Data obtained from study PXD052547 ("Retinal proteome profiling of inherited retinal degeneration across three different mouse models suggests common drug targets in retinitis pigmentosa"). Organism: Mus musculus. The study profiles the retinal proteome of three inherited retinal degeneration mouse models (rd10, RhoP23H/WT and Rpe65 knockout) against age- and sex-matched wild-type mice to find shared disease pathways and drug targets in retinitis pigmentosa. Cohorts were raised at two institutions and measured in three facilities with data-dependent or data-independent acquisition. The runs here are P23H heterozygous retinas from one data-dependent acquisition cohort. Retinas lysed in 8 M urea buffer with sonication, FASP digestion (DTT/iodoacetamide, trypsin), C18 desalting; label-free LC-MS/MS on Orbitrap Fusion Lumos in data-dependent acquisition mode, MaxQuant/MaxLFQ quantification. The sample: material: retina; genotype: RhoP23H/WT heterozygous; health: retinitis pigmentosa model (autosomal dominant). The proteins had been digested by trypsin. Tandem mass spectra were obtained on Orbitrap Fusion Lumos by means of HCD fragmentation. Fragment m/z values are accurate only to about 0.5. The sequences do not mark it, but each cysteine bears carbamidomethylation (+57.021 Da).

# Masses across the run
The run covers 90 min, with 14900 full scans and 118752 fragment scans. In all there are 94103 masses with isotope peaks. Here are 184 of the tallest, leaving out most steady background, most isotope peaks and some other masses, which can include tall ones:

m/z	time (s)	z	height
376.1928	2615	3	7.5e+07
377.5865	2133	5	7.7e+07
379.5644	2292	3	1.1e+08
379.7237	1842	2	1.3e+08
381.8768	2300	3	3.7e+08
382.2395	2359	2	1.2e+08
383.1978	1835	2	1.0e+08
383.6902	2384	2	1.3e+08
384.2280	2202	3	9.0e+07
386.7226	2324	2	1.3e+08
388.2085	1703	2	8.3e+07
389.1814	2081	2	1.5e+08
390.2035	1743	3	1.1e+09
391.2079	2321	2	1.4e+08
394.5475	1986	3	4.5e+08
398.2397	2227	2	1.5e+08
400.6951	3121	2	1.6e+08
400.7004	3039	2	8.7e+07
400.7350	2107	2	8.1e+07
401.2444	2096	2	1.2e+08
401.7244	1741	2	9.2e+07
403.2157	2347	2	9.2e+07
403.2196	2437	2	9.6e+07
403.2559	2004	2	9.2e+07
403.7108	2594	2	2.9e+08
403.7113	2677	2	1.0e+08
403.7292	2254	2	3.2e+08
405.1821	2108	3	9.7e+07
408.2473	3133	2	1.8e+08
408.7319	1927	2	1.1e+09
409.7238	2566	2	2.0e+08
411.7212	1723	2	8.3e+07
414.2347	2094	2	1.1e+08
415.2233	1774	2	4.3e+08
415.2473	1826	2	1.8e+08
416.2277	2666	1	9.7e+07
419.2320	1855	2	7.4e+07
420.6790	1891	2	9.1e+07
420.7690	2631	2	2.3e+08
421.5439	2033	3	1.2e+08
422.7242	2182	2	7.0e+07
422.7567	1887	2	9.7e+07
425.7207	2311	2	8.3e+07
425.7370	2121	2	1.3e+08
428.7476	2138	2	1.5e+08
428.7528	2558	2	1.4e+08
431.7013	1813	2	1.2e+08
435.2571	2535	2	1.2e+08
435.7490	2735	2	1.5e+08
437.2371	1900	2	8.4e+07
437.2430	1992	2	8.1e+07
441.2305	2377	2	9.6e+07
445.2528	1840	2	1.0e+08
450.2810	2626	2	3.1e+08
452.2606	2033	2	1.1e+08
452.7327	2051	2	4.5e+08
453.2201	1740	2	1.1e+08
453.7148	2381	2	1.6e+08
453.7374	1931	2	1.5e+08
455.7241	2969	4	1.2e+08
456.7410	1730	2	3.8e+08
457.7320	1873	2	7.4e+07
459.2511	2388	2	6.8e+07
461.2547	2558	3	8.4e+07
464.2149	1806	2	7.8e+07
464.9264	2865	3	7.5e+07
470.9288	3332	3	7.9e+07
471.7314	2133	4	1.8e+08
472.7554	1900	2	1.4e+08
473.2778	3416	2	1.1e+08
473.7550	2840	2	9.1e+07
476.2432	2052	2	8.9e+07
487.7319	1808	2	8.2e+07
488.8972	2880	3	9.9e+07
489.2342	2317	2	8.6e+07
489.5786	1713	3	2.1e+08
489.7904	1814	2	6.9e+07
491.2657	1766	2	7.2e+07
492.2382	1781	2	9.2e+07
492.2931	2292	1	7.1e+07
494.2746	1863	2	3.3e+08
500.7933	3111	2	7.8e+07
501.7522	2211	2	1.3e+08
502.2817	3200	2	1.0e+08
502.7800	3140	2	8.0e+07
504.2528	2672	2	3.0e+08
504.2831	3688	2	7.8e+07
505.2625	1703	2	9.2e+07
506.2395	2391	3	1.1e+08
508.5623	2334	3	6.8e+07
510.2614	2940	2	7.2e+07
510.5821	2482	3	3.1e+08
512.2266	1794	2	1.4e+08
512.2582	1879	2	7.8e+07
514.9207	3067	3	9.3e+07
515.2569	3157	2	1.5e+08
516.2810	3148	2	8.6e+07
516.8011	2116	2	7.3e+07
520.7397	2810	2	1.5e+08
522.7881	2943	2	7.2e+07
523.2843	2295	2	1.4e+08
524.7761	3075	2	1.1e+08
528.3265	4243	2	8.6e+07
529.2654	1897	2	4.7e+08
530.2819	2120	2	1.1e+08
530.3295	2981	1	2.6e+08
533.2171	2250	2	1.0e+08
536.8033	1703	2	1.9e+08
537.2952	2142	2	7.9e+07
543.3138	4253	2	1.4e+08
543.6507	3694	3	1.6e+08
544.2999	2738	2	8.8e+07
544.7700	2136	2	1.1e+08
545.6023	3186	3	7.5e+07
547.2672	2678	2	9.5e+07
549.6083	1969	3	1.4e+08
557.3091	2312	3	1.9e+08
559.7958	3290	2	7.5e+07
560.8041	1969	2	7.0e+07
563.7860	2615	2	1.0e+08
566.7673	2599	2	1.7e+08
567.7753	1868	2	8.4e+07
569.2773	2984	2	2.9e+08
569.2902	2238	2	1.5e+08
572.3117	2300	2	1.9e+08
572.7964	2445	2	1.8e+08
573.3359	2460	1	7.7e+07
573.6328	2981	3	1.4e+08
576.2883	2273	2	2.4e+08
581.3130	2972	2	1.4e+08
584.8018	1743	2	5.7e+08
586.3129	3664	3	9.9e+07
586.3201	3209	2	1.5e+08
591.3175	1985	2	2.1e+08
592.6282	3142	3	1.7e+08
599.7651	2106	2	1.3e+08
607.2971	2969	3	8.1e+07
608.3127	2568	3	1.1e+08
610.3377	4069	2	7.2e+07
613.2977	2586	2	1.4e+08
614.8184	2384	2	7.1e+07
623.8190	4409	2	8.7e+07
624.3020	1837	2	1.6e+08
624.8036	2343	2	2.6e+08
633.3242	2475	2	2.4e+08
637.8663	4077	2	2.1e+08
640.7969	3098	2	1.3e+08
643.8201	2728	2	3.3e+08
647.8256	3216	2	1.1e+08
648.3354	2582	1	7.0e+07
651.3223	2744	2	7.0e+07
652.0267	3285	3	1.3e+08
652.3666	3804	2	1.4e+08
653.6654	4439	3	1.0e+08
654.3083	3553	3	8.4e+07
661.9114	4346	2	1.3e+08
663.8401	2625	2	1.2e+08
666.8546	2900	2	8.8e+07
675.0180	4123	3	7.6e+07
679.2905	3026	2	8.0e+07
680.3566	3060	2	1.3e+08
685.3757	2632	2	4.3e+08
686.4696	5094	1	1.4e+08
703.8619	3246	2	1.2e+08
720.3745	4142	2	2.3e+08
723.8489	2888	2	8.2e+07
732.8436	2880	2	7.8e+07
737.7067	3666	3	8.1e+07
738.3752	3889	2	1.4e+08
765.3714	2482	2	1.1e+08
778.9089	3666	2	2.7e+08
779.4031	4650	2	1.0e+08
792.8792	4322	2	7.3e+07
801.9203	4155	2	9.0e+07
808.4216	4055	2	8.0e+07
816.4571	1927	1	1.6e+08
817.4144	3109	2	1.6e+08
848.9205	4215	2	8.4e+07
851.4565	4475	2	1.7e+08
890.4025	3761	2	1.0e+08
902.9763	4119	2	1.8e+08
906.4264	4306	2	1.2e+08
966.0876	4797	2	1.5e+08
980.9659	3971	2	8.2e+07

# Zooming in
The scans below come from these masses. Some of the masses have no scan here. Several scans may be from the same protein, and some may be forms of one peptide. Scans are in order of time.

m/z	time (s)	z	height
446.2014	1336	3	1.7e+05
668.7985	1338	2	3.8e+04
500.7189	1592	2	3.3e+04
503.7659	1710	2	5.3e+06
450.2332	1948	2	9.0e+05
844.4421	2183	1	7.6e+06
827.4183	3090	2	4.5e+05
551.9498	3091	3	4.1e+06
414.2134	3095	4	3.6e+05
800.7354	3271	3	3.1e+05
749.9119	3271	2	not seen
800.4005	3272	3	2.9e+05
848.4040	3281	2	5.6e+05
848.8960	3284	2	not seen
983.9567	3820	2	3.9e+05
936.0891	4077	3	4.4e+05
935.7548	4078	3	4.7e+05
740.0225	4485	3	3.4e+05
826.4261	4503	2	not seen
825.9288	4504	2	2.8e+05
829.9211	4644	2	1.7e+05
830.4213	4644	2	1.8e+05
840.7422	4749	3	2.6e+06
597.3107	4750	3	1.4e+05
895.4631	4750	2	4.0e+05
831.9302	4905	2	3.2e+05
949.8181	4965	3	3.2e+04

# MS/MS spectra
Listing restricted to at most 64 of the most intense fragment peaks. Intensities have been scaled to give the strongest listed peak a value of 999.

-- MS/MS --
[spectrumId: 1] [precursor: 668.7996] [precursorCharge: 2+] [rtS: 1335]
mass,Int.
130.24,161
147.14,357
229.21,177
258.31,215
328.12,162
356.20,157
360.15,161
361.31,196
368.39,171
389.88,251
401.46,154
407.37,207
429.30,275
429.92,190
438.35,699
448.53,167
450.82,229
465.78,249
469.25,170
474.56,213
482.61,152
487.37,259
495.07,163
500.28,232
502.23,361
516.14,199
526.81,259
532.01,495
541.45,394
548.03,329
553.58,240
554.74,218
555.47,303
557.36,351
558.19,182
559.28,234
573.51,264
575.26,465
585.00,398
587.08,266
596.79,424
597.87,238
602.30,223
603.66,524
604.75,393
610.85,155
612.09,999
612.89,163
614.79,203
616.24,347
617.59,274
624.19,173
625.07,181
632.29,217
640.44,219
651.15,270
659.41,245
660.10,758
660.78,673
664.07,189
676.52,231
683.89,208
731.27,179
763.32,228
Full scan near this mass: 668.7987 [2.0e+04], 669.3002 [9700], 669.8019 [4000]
Peptide: GGGGGSSNSTHYQK, probability 0.99
From: Kinesin heavy chain isoform 5C (Kif5c, P28738)
Annotation: y12^2+ 612.09; prec-H2O^2+ 660.10; y3 438.35; y4 575.26; y1 147.14; y4-H2O 557.36; y5 676.52; y6 763.32; y13^2+ 640.44; b4 229.21

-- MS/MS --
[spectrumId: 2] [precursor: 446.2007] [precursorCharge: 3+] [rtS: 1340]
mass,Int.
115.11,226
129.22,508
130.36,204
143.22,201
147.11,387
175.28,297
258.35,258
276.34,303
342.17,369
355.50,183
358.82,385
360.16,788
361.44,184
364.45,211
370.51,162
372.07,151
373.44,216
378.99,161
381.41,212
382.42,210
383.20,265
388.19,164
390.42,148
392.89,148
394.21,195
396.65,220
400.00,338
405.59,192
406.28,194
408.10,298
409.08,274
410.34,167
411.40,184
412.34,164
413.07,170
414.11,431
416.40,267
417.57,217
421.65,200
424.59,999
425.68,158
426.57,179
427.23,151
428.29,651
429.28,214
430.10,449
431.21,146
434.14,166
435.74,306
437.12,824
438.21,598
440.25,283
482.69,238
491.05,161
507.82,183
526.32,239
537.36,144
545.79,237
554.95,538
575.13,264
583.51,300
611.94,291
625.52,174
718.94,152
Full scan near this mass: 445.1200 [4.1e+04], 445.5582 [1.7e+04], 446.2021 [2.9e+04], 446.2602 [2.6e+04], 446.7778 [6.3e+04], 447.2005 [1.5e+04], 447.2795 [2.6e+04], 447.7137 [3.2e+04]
The same neutral mass as scan 1, at another charge and at about the same time. Recurring here: that scan's y1, y4 and y12^2+.
Peptide: GGGGGSSNSTHYQK, probability 0.99
From: Kinesin heavy chain isoform 5C (Kif5c, P28738)
Annotation: y10^2+ 554.95; y1 147.11; y11^2+ 583.51; y12^2+ 611.94; y4 575.13; y9^2+ 526.32; y8^2+ 482.69; b2 115.11

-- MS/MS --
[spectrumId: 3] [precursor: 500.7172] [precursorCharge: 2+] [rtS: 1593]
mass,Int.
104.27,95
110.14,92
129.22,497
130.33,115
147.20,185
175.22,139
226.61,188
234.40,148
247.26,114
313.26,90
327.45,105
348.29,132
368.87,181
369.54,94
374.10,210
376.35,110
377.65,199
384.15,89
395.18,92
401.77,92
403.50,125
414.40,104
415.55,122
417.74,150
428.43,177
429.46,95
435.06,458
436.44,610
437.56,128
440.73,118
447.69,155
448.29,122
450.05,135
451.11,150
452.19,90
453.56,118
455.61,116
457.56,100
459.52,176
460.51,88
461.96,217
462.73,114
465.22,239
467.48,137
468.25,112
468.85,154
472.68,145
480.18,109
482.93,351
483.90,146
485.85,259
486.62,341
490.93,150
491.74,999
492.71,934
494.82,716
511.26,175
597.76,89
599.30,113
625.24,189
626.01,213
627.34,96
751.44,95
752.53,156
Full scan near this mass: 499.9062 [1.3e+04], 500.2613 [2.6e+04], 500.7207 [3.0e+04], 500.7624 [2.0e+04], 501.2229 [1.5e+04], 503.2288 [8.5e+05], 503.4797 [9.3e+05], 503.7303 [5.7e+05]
Peptide: MDENHQAR, probability 0.99
From: Protein-arginine deiminase type-2 (Padi2, Q08642)
Annotation: prec-H2O^2+ 491.74; y7^2+ 435.06; y3 374.10; y5 625.24; y4 511.26; y1 175.22; imm H 110.14; y5^2+ 313.26

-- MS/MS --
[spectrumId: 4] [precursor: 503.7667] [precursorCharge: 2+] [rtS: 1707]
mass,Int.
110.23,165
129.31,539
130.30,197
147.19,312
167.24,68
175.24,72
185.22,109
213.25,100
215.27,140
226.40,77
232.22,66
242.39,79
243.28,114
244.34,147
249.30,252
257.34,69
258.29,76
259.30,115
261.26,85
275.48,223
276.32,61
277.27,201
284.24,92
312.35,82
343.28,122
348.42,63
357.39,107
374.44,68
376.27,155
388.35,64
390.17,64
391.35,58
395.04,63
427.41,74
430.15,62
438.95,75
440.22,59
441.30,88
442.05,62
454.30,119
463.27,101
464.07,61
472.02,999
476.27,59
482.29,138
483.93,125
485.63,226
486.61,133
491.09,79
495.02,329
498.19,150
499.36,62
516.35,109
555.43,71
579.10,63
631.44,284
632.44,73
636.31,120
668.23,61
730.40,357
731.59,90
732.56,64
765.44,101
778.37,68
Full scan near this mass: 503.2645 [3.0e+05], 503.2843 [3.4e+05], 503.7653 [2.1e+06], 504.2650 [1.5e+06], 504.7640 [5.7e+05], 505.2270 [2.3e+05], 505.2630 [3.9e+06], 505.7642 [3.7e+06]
Peptide: M(ox)EVDQLKK, probability 0.99
From: Guanine nucleotide-binding protein G(T) subunit gamma-T1 (Gngt1, Q61012)
Annotation: y1-H2O 129.31; y6 730.40; prec-H2O^2+ 495.02; y1 147.19; y5 631.44; a2 249.30; y2 275.48; b2 277.27; b3 376.27; y4 516.35; y6 iso1 731.59; b4 491.09; y2-NH3 258.29; y5 iso1 632.44; y2-H2O 257.34; y3 388.35

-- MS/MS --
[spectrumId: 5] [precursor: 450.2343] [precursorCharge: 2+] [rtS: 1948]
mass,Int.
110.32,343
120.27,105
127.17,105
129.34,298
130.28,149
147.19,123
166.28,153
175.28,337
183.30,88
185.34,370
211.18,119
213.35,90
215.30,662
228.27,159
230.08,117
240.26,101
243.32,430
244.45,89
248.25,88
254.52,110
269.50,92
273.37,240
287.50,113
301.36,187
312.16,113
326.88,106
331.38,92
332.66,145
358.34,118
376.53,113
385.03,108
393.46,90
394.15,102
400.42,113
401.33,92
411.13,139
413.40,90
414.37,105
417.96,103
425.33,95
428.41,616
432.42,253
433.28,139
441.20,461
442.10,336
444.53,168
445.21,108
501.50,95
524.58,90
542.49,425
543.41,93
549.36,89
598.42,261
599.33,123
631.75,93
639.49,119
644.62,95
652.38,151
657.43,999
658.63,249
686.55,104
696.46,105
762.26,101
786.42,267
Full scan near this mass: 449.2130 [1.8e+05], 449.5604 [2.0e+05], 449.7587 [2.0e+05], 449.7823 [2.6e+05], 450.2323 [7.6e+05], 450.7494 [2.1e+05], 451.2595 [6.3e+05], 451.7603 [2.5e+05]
Peptide: LEDNPGVR, probability 0.99
From: Anion exchange protein 3 (Slc4a3, P16283)
Annotation: y6 657.43; a2 215.30; y4 428.41; prec-H2O^2+ 441.20; b2 243.32; y5 542.49; y1 175.28; y7 786.42; y6 iso1 658.63; y6-H2O 639.49; b3 358.34; y5 iso1 543.41; y3 331.38

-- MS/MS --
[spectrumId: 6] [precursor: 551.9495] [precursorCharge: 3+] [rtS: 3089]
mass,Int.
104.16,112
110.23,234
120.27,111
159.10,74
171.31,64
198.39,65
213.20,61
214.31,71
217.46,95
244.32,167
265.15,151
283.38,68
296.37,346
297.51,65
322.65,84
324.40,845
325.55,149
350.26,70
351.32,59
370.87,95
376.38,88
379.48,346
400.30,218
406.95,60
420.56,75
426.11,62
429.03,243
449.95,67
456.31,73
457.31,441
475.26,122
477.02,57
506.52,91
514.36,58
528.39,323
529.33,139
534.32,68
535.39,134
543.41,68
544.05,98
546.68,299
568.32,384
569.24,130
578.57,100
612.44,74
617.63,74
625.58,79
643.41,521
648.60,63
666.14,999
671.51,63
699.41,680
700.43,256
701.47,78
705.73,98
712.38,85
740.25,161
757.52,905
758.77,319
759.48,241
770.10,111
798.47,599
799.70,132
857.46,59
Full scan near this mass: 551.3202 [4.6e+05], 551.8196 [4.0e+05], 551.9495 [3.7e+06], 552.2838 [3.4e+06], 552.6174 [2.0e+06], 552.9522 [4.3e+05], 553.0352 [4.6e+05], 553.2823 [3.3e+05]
Peptide: HWPFMVVNDAGRPK, probability 0.99
From: Heat shock cognate 71 kDa protein (Hspa8, P63017)
Annotation: y12^2+ 666.14; y7 757.52; b5 699.41; b6 798.47; y6 643.41; y4 457.31; b4 568.32; y7^2+ 379.48; y5 528.39; b5 iso1 700.43; y8^2+ 429.03; imm H 110.23; y3 400.30; y2 244.32; y5 iso1 529.33; b4 iso1 569.24; imm M 104.16; imm F 120.27; y10^2+ 544.05; b8^2+ or y13^3+ 506.52; y11^2+ 617.63; imm W 159.10; b5^2+ 350.26

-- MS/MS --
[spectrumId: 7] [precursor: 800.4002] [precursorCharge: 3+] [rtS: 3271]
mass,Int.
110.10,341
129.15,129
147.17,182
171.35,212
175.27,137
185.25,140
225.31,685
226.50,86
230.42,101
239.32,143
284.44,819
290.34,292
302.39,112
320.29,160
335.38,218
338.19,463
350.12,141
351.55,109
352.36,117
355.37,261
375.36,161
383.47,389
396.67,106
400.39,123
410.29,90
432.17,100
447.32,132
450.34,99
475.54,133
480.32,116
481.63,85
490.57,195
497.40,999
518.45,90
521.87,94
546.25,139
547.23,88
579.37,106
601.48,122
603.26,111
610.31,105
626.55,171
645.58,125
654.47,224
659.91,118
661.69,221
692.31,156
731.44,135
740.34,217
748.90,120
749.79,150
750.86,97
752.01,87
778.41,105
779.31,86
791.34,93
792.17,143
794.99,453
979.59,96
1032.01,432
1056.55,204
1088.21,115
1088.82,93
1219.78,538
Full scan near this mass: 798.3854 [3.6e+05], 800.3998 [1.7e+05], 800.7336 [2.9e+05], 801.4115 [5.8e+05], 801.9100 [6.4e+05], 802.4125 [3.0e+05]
Peptide: HSLPSGLGLSETQITSHGFDSTK, probability 0.99
From: Arfaptin-1 (Arfip1, G5E8V9)
Annotation: b2 225.31; b3 338.19; y20^2+ 1032.01; imm H 110.10; b6^2+ 290.34; y6 654.47; y12^2+ 661.69; y3 335.38; y9^2+ 490.57; y1 147.17; b8^2+ 375.36; b3-H2O 320.29; b8-H2O 731.44; b10^2+ 475.54; y1-H2O 129.15; y21^2+ 1088.21; b6 or y5-H2O 579.37; y4 450.34; y9 979.59; y7 791.34

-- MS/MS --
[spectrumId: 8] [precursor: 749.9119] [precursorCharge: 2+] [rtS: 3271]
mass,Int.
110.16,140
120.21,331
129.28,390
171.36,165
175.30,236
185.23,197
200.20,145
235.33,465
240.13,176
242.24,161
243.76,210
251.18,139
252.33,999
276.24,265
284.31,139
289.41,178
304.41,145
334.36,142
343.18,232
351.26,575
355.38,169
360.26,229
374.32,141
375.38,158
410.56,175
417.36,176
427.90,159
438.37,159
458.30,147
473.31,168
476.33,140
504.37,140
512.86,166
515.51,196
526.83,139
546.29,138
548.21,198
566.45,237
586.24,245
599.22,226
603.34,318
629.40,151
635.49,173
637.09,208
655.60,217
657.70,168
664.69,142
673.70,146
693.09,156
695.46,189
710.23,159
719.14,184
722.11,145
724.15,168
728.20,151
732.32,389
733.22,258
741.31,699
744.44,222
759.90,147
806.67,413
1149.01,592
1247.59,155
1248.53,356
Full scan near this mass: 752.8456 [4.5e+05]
Peptide: NHVSQAIYLLANR, probability 0.99
From: Protein rogdi homolog (Rogdi, Q3TDK6)
Annotation: b2 252.33; prec-H2O^2+ 741.31; y10 1149.01; b3 351.26; b2-NH3 235.33; y5 586.24; b5 566.45; y1 175.30; y3 360.26; y2 289.41; y4 473.31; b4 438.37; y6^2+ 375.38; y12^2+ 693.09; y11 1247.59; b3-NH3 334.36; imm H 110.16

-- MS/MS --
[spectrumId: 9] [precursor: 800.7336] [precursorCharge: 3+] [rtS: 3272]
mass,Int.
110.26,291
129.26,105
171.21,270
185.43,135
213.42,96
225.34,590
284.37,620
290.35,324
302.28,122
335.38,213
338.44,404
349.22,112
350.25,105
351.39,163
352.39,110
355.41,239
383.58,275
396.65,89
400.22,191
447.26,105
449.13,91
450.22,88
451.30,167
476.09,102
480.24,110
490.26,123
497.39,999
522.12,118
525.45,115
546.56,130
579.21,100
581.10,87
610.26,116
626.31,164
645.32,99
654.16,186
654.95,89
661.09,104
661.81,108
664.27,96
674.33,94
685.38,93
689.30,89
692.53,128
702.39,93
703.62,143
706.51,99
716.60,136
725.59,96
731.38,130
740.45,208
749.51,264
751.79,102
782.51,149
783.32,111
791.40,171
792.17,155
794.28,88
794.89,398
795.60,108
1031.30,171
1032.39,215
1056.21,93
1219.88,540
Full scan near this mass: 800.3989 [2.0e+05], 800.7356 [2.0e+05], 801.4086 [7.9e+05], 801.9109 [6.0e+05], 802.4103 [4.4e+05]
Peptide: HSLPSGLGLSETQITSHGFDSTK isolated at M+1, probability 0.85
From: Arfaptin-1 (Arfip1, G5E8V9)
Annotation: b2 225.34; b3 338.44; prec-H2O^3+ 794.89; b6^2+ 290.35; imm H 110.26; b8 749.51; y3 335.38; y7 791.40; b7 692.53; y12^2+ 661.81; y1-H2O 129.26; b20^3+ 689.30

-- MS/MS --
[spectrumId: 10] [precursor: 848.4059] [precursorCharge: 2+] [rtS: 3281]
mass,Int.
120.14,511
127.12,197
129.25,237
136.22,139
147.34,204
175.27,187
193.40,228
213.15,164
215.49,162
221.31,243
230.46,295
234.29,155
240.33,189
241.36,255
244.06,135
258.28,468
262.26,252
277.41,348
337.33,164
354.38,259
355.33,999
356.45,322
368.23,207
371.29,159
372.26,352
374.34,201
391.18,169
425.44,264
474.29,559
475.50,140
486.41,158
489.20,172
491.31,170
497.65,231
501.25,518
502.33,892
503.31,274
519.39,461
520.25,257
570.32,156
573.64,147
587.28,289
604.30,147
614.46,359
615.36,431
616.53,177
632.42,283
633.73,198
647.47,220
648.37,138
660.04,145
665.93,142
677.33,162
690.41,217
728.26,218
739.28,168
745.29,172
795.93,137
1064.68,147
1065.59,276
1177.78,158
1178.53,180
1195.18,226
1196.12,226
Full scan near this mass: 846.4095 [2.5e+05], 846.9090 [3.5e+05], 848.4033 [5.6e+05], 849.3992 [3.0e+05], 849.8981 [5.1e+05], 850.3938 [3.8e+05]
Peptide: QENFILGSCGTDQVK, probability 0.99
From: Protein rogdi homolog (Rogdi, Q3TDK6)
Annotation: b3-NH3 355.33; b4-NH3 502.33; b4-H2O 501.25; imm F 120.14; b2 258.28; b4 519.39; b5-NH3 615.36; b5-H2O 614.46; b3 372.26; b3-NH3 iso1 356.45; b5 632.42; b4-NH3 iso1 503.31; b3-H2O 354.38; y1-H2O 129.25; y6 647.47; y1 147.34; y3 374.34; b2-H2O 240.33; b5-NH3 iso1 616.53; y4 489.20; b6 745.29; a4 491.31; y11 1177.78; a5 604.30; y10 1064.68

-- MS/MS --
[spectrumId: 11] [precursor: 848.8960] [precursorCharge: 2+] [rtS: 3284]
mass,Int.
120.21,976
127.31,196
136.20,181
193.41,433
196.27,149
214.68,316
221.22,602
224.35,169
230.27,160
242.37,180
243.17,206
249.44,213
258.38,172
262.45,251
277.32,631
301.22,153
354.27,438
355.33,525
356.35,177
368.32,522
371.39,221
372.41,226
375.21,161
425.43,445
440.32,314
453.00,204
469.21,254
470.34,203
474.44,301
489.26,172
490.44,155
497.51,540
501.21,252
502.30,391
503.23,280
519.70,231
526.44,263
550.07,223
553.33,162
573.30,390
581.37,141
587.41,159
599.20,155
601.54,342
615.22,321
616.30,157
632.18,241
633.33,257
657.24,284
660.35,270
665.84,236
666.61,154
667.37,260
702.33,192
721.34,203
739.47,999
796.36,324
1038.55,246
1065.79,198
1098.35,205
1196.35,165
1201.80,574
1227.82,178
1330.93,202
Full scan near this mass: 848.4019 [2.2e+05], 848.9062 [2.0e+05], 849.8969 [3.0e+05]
Peptide: not identified

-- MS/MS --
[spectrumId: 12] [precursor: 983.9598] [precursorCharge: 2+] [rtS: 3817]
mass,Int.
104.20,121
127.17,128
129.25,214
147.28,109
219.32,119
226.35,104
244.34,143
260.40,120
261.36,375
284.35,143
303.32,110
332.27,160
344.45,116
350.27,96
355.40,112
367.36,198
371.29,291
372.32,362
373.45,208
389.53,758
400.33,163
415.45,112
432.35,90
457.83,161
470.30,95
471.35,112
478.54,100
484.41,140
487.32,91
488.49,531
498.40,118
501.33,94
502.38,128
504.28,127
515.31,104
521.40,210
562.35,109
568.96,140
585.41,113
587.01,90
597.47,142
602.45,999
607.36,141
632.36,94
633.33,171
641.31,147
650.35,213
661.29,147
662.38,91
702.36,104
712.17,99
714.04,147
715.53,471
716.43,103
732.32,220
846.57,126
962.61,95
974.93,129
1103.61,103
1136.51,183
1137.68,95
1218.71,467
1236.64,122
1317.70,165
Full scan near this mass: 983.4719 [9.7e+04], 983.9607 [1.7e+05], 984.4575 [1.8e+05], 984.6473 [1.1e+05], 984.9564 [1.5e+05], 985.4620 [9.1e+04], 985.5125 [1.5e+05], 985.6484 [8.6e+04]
Peptide: MSMK(carb)EVDEQMLNVQNK, probability 0.90
From: Tubulin beta-5 chain (Tubb5, P99024) (or a close relative)
Annotation: y5 602.45; y3 389.53; y4 488.49; y6 715.53; y10 1218.71; y2 261.36; y3-NH3 372.32; y3-H2O 371.29; b6-NH3 732.32; y1-H2O 129.25; b5 650.35; b4 521.40; b5-NH3 633.33; y11 1317.70; b3-H2O 332.27; y2-NH3 244.34; b4-NH3 504.28; y7 or b7-H2O 846.57; b2 219.32; y5-NH3 585.41; y4-NH3 471.35; y1 147.28; y6 iso1 716.43; y9 or b9-H2O 1103.61; b3 350.27; y4-H2O 470.30; b5-H2O 632.36

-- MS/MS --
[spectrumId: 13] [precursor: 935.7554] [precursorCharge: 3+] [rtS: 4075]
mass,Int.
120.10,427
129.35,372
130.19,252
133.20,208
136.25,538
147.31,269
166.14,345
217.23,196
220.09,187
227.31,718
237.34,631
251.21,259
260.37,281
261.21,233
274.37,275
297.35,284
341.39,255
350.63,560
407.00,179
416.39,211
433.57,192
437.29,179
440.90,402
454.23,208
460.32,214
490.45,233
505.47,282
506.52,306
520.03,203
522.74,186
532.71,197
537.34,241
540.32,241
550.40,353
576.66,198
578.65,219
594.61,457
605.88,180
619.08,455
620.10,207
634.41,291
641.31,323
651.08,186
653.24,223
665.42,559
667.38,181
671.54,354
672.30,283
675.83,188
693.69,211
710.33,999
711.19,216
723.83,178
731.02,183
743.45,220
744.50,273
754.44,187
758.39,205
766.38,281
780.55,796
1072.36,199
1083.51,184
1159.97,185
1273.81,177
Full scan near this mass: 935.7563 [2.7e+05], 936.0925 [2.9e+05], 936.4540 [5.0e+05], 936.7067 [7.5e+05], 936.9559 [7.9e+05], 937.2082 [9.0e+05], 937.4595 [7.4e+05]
Peptide: VHLSICFPEYDGNNSYEDAGNYIK, probability 0.99
From: Guanine nucleotide-binding protein G(t) subunit alpha-2 (Gnat2, P50149)
Annotation: y7 780.55; b2 237.34; y6 665.42; imm Y 136.25; y5 594.61; imm F 120.10; y1-H2O 129.35; b5 550.40; y2 260.37; y1 147.31; y4 537.34; b9 1083.51; b4 437.29; y11 or b22^2+ 1273.81

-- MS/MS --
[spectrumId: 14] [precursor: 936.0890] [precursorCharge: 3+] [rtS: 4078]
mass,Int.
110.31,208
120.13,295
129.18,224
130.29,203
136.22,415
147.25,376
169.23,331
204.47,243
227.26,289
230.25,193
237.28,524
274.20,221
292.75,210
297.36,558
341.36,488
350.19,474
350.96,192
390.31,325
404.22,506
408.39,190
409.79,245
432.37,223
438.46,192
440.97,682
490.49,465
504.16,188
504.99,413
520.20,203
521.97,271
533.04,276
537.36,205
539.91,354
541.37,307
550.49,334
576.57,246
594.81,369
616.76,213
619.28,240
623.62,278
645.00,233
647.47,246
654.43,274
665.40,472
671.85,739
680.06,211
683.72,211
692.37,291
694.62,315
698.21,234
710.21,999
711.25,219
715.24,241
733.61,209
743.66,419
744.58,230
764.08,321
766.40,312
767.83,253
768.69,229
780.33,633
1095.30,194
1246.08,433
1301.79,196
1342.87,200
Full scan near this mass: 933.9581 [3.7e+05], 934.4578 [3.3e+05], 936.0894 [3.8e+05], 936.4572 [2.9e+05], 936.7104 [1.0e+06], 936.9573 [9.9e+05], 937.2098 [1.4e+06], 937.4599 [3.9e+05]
Peptide: VHLSICFPEYDGNNSYEDAGNYIK isolated at M+1, probability 0.85
From: Guanine nucleotide-binding protein G(t) subunit alpha-2 (Gnat2, P50149)
Annotation: b12^2+ 710.21; y7 or y14^2+ 780.33; b2 237.28; b3 350.19; y6 665.40; imm Y 136.22; y1 147.25; b5 550.49; y12^2+ 694.62; imm F 120.13; b6-H2O 692.37; y6-H2O 647.47; y1-H2O 129.18; y4 537.36

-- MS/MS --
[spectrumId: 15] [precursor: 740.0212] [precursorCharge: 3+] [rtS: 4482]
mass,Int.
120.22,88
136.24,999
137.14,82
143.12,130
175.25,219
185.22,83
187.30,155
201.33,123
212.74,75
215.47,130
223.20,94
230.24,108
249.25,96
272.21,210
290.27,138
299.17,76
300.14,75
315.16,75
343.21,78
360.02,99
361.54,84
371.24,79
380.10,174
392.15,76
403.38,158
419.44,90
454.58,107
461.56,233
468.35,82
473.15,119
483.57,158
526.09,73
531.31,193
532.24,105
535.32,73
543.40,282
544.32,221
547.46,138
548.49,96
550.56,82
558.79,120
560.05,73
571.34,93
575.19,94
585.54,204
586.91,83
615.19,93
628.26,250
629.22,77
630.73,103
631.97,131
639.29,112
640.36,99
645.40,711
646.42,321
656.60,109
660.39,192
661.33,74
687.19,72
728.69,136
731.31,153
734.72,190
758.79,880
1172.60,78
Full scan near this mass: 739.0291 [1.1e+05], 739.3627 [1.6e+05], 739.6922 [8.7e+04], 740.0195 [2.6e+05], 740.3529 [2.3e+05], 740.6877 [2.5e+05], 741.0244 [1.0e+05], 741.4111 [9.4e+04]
Peptide: AAEFQLNDSASYYLNQLDR, probability 0.99
From: Guanine nucleotide-binding protein G(t) subunit alpha-2 (Gnat2, P50149)
Annotation: imm Y 136.24; y6 758.79; y5 645.40; y5 iso1 646.42; y7^2+ 461.56; y1 175.25; b3 272.21; y4 531.31; b6 660.39; y6^2+ 380.10; y3 403.38; b13^2+ 731.31; y2 290.27; b5 547.46; b2 143.12; y11-H2O^2+ 656.60; b4 419.44; imm F 120.22; b6 iso1 661.33

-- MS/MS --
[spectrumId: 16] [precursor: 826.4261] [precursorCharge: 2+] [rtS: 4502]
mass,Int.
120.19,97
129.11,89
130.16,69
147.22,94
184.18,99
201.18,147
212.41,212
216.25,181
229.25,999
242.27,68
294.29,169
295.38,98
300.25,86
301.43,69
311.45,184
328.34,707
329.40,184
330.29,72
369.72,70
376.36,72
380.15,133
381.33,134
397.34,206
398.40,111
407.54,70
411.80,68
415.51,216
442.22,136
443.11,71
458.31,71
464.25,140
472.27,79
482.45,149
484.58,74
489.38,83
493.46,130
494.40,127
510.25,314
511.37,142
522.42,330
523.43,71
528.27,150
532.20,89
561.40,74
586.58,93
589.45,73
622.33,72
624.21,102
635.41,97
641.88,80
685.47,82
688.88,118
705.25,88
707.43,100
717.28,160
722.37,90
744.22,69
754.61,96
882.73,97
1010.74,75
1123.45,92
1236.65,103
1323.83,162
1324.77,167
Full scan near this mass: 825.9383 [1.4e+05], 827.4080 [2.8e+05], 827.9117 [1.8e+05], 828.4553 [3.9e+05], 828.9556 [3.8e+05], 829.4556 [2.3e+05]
Peptide: NNVSLLQSCIDLFK isolated at M+1, probability 0.90
From: Sorting nexin-5 (Snx5, Q9D8U8)
Annotation: b2 229.25; b3 328.34; y4 522.42; b5-H2O 510.25; b4-H2O 397.34; y2 294.29; y11 iso1 1324.77; y11 1323.83; b5 528.27; a2 201.18; y10 1236.65; y5 635.41; imm F 120.19; y1 147.22; a3 300.25; y8 1010.74; y4 iso1 523.43; y3 407.54

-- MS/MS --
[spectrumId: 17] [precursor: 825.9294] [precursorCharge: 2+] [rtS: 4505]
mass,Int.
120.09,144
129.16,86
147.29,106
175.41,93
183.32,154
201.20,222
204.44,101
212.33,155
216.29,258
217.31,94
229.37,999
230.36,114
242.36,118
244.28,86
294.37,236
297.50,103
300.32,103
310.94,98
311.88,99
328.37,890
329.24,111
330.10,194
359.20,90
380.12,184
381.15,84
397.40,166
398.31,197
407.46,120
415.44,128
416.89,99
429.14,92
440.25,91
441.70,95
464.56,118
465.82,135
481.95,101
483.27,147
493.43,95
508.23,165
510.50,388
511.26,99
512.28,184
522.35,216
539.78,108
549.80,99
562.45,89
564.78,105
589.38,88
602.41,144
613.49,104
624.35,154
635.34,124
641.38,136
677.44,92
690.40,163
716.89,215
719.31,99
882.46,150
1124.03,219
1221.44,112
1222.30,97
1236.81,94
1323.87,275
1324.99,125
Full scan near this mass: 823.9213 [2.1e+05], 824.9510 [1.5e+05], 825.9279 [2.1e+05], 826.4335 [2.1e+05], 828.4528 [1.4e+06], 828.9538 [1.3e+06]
Peptide: NNVSLLQSCIDLFK, probability 0.99
From: Sorting nexin-5 (Snx5, Q9D8U8)
Annotation: b2 229.37; b3 328.37; b5-H2O 510.50; y11 1323.87; y2 294.37; a2 201.20; y4 522.35; b4-NH3 398.31; b4-H2O 397.40; b2-NH3 212.33; b6-NH3 624.35; y7 882.46; imm F 120.09; b6 641.38; b4 415.44; y11 iso1 1324.99; y5 635.34; y3 407.46; y1 147.29; a6 613.49; a3 300.32; y10 1236.81; y9^2+ 562.45

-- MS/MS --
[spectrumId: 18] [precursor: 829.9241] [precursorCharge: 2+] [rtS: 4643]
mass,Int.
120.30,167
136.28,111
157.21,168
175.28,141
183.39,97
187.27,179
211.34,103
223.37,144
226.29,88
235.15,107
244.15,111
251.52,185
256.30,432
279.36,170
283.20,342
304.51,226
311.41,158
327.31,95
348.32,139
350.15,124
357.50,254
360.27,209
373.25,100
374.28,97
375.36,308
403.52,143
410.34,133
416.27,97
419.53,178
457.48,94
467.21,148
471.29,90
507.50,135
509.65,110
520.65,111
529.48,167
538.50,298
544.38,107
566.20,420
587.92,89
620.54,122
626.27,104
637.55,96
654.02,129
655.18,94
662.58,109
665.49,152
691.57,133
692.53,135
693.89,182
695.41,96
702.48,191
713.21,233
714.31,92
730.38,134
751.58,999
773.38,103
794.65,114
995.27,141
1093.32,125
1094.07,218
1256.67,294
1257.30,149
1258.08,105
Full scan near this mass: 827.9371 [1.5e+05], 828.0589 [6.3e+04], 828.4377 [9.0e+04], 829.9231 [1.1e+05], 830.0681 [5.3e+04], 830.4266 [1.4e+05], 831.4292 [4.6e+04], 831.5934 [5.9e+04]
Peptide: VGVFYVENPFFGQR, probability 0.99
From: Protein-arginine deiminase type-2 (Padi2, Q08642)
Annotation: y6 751.58; b3 256.30; b5 566.20; a4 375.36; a5 or y9-H2O^2+ 538.50; y10 1256.67; y3 360.27; y11^2+ 702.48; b2 157.21; imm F 120.30; b6 665.49; y1 175.28; y4 507.50; b7 794.65; imm Y 136.28

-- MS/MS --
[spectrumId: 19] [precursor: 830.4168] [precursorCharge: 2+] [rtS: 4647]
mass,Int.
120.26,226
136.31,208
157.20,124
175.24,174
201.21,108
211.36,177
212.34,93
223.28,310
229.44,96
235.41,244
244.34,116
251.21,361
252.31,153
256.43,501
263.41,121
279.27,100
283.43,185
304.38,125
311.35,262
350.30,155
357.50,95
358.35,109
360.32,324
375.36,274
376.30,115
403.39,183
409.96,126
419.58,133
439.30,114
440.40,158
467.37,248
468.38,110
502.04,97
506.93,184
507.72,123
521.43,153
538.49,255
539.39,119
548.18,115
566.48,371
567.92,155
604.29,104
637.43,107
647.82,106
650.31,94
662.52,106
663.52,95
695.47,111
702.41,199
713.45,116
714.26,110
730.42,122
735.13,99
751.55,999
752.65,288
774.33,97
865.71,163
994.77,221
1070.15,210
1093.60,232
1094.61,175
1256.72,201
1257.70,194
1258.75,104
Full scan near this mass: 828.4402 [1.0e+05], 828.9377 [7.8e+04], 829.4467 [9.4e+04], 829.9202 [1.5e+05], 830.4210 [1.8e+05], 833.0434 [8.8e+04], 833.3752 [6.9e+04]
Peptide: VGVFYVENPFFGQR isolated at M+1, probability 0.90
From: Protein-arginine deiminase type-2 (Padi2, Q08642)
Annotation: y6 751.55; b3 256.43; b5 566.48; y3 360.32; y6 iso1 752.65; a4 375.36; a5 538.49; y9 1093.60; imm F 120.26; y8 994.77; imm Y 136.31; y10 1256.72; y10 iso1 1257.70; b4 403.39; y9 iso1 1094.61; y1 175.24; y7 865.71; b2 157.20; y5-NH3 or a6 637.43

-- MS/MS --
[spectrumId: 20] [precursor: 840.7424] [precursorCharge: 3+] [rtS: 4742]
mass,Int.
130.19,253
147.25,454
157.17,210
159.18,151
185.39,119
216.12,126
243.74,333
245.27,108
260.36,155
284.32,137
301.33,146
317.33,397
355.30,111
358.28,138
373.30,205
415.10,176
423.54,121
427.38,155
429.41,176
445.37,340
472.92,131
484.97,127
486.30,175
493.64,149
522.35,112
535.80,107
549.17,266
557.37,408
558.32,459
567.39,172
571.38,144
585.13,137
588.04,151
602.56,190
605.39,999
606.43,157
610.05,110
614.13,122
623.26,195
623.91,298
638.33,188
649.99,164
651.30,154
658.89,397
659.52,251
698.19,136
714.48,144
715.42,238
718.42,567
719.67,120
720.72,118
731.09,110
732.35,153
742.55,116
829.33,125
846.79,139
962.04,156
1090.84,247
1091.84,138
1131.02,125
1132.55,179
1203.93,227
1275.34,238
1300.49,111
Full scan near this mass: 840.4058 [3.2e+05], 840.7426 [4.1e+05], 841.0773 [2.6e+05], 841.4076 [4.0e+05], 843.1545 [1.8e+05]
Peptide: WNTDNTLGTEIAIEDQICQGLK isolated at M+1, probability 0.90
From: Non-selective voltage-gated ion channel VDAC2 (Vdac2, Q60930)
Annotation: y5 605.39; y6 718.42; y1 147.25; b12^2+ 658.89; y3 317.33; y4 445.37; y1-NH3 130.19; b13^2+ or b6-NH3 715.42; y10^2+ 602.56; b10 1132.55; b12-H2O^2+ 649.99; y5 iso1 606.43; y2 260.36; y4-H2O 427.38; b6 732.35; b2 301.33

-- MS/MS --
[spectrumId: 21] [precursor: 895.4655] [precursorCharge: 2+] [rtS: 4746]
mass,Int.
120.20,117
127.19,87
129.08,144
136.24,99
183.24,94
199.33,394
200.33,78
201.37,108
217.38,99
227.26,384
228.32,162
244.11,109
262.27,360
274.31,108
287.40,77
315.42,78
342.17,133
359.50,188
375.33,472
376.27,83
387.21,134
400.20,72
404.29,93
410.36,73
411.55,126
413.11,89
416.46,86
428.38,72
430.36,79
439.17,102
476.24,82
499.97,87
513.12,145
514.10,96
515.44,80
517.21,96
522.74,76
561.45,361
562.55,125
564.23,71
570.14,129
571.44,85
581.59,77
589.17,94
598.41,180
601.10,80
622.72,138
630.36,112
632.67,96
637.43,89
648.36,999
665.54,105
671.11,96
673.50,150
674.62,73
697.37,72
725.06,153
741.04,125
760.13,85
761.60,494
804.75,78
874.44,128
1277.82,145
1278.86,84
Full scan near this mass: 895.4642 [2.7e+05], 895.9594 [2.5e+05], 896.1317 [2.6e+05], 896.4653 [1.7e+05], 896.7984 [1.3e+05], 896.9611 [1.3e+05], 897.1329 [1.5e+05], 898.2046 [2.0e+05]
Peptide: ILDK(carb)CNEIISWLDK, probability 0.90
From: Heat shock cognate 71 kDa protein (Hspa8, P63017)
Annotation: y5 648.36; y6 761.60; y3 375.33; a2 199.33; b2 227.26; y4 561.45; y2 262.27; y11^2+ 725.06; b5 673.50; y10 1277.82; y1-H2O 129.08; b3 342.17; y7 874.44; y4 iso1 562.55; y5-H2O or y10-H2O^2+ 630.36; y10 iso1 1278.86; y3 iso1 376.27; b8^2+ 515.44; b5 iso1 674.62

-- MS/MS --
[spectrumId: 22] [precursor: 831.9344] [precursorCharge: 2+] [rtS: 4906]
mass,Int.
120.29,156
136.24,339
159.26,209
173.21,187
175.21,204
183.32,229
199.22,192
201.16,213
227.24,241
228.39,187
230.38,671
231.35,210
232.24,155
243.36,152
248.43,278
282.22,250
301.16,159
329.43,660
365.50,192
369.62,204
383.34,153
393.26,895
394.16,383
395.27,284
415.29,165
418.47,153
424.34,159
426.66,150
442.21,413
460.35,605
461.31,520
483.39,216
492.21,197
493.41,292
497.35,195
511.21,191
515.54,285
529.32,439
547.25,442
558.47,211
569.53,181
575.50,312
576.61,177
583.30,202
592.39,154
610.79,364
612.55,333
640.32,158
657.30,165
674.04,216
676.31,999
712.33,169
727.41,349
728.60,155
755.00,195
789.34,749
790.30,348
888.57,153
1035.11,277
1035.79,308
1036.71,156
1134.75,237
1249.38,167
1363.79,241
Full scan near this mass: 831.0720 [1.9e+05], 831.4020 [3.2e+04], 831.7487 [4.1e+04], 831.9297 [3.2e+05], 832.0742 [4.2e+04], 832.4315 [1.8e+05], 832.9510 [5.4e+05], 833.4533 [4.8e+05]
Peptide: LSVNDVFVIEEWGR, probability 0.99
From: Peroxiredoxin-5, mitochondrial (Prdx5, P99029)
Annotation: y5 676.31; y6 789.34; y4 547.25; b5 529.32; y6 iso1 790.30; y8 1035.79; b3-H2O 282.22; y11 1363.79; y9 1134.75; b2 201.16; imm W 159.26; y1 175.21; b5-H2O 511.21; a2 173.21; y10 1249.38; imm F 120.29; y8 iso1 1036.71; y7 888.57

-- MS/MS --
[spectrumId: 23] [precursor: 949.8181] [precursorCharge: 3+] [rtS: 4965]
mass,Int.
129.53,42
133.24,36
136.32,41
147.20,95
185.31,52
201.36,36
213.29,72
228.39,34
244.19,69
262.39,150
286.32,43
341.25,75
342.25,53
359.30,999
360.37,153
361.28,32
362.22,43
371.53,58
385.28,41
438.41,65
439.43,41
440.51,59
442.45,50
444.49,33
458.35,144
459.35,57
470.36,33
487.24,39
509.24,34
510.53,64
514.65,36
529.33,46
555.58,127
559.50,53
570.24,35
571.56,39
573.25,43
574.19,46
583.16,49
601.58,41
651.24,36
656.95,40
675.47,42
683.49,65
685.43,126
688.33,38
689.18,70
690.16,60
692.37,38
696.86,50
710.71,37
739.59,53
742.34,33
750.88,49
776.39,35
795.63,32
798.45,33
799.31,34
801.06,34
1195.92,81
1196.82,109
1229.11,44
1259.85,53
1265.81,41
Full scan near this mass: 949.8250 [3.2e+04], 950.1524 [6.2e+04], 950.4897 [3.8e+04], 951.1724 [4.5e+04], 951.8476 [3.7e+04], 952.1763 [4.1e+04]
Peptide: LAEAGIQSESYDIVISNCVINLVPDK, probability 0.99
From: Arsenite methyltransferase (As3mt, Q91WU5)
Annotation: y3 359.30; y3 iso1 360.37; y2 262.39; y4 458.35; b6 555.58; y6 685.43; y1 147.20; b22^2+ 1195.92; y3-H2O 341.25; y2-H2O 244.19; b7 683.49; y4 iso1 459.35; b2 185.31; b5 442.45; b4 385.28; imm Y 136.32; y5 571.56; b15^2+ 795.63

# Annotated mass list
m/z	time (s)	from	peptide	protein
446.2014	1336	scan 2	GGGGGSSNSTHYQK	Kif5c
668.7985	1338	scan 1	GGGGGSSNSTHYQK	Kif5c
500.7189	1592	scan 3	MDENHQAR	Padi2
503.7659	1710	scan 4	M(ox)EVDQLKK	Gngt1
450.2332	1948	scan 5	LEDNPGVR	Slc4a3
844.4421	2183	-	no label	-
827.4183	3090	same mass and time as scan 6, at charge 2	HWPFMVVNDAGRPK	Hspa8
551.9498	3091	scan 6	HWPFMVVNDAGRPK	Hspa8
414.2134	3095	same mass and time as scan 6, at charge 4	HWPFMVVNDAGRPK	Hspa8
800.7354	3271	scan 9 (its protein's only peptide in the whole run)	HSLPSGLGLSETQITSHGFDSTK isolated at M+1	Arfip1 (rests on one peptide)
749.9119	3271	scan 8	NHVSQAIYLLANR	Rogdi
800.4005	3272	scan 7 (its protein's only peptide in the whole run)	HSLPSGLGLSETQITSHGFDSTK	Arfip1 (rests on one peptide)
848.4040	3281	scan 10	QENFILGSCGTDQVK	Rogdi
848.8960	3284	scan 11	no label	-
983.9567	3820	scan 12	MSMK(carb)EVDEQMLNVQNK	Tubb5 (or a close relative)
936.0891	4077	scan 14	VHLSICFPEYDGNNSYEDAGNYIK isolated at M+1	Gnat2
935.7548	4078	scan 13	VHLSICFPEYDGNNSYEDAGNYIK	Gnat2
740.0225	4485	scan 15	AAEFQLNDSASYYLNQLDR	Gnat2
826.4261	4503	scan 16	NNVSLLQSCIDLFK isolated at M+1	Snx5
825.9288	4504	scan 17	NNVSLLQSCIDLFK	Snx5
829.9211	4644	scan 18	VGVFYVENPFFGQR	Padi2
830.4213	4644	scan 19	VGVFYVENPFFGQR isolated at M+1	Padi2
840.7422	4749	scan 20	WNTDNTLGTEIAIEDQICQGLK isolated at M+1	Vdac2
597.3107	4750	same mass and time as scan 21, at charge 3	ILDK(carb)CNEIISWLDK	Hspa8
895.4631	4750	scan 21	ILDK(carb)CNEIISWLDK	Hspa8
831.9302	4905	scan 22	LSVNDVFVIEEWGR	Prdx5
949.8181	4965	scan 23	LAEAGIQSESYDIVISNCVINLVPDK	As3mt

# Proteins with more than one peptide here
- Scans 3, 18 and 19: 2 peptides of Protein-arginine deiminase type-2 (Padi2, Q08642). These scans cover residues 220-233 and 583-590 of its 673 residues.
- Scans 6 and 21: 2 peptides of Heat shock cognate 71 kDa protein (Hspa8, P63017). These scans cover residues 89-102 and 570-583 of its 646 residues.
- Scans 8 and 10: 2 peptides of Protein rogdi homolog (Rogdi, Q3TDK6). These scans cover residues 58-72 and 118-130 of its 287 residues.
- Scans 13, 14 and 15: 2 peptides of Guanine nucleotide-binding protein G(t) subunit alpha-2 (Gnat2, P50149). These scans cover residues 143-161 and 281-304 of its 354 residues.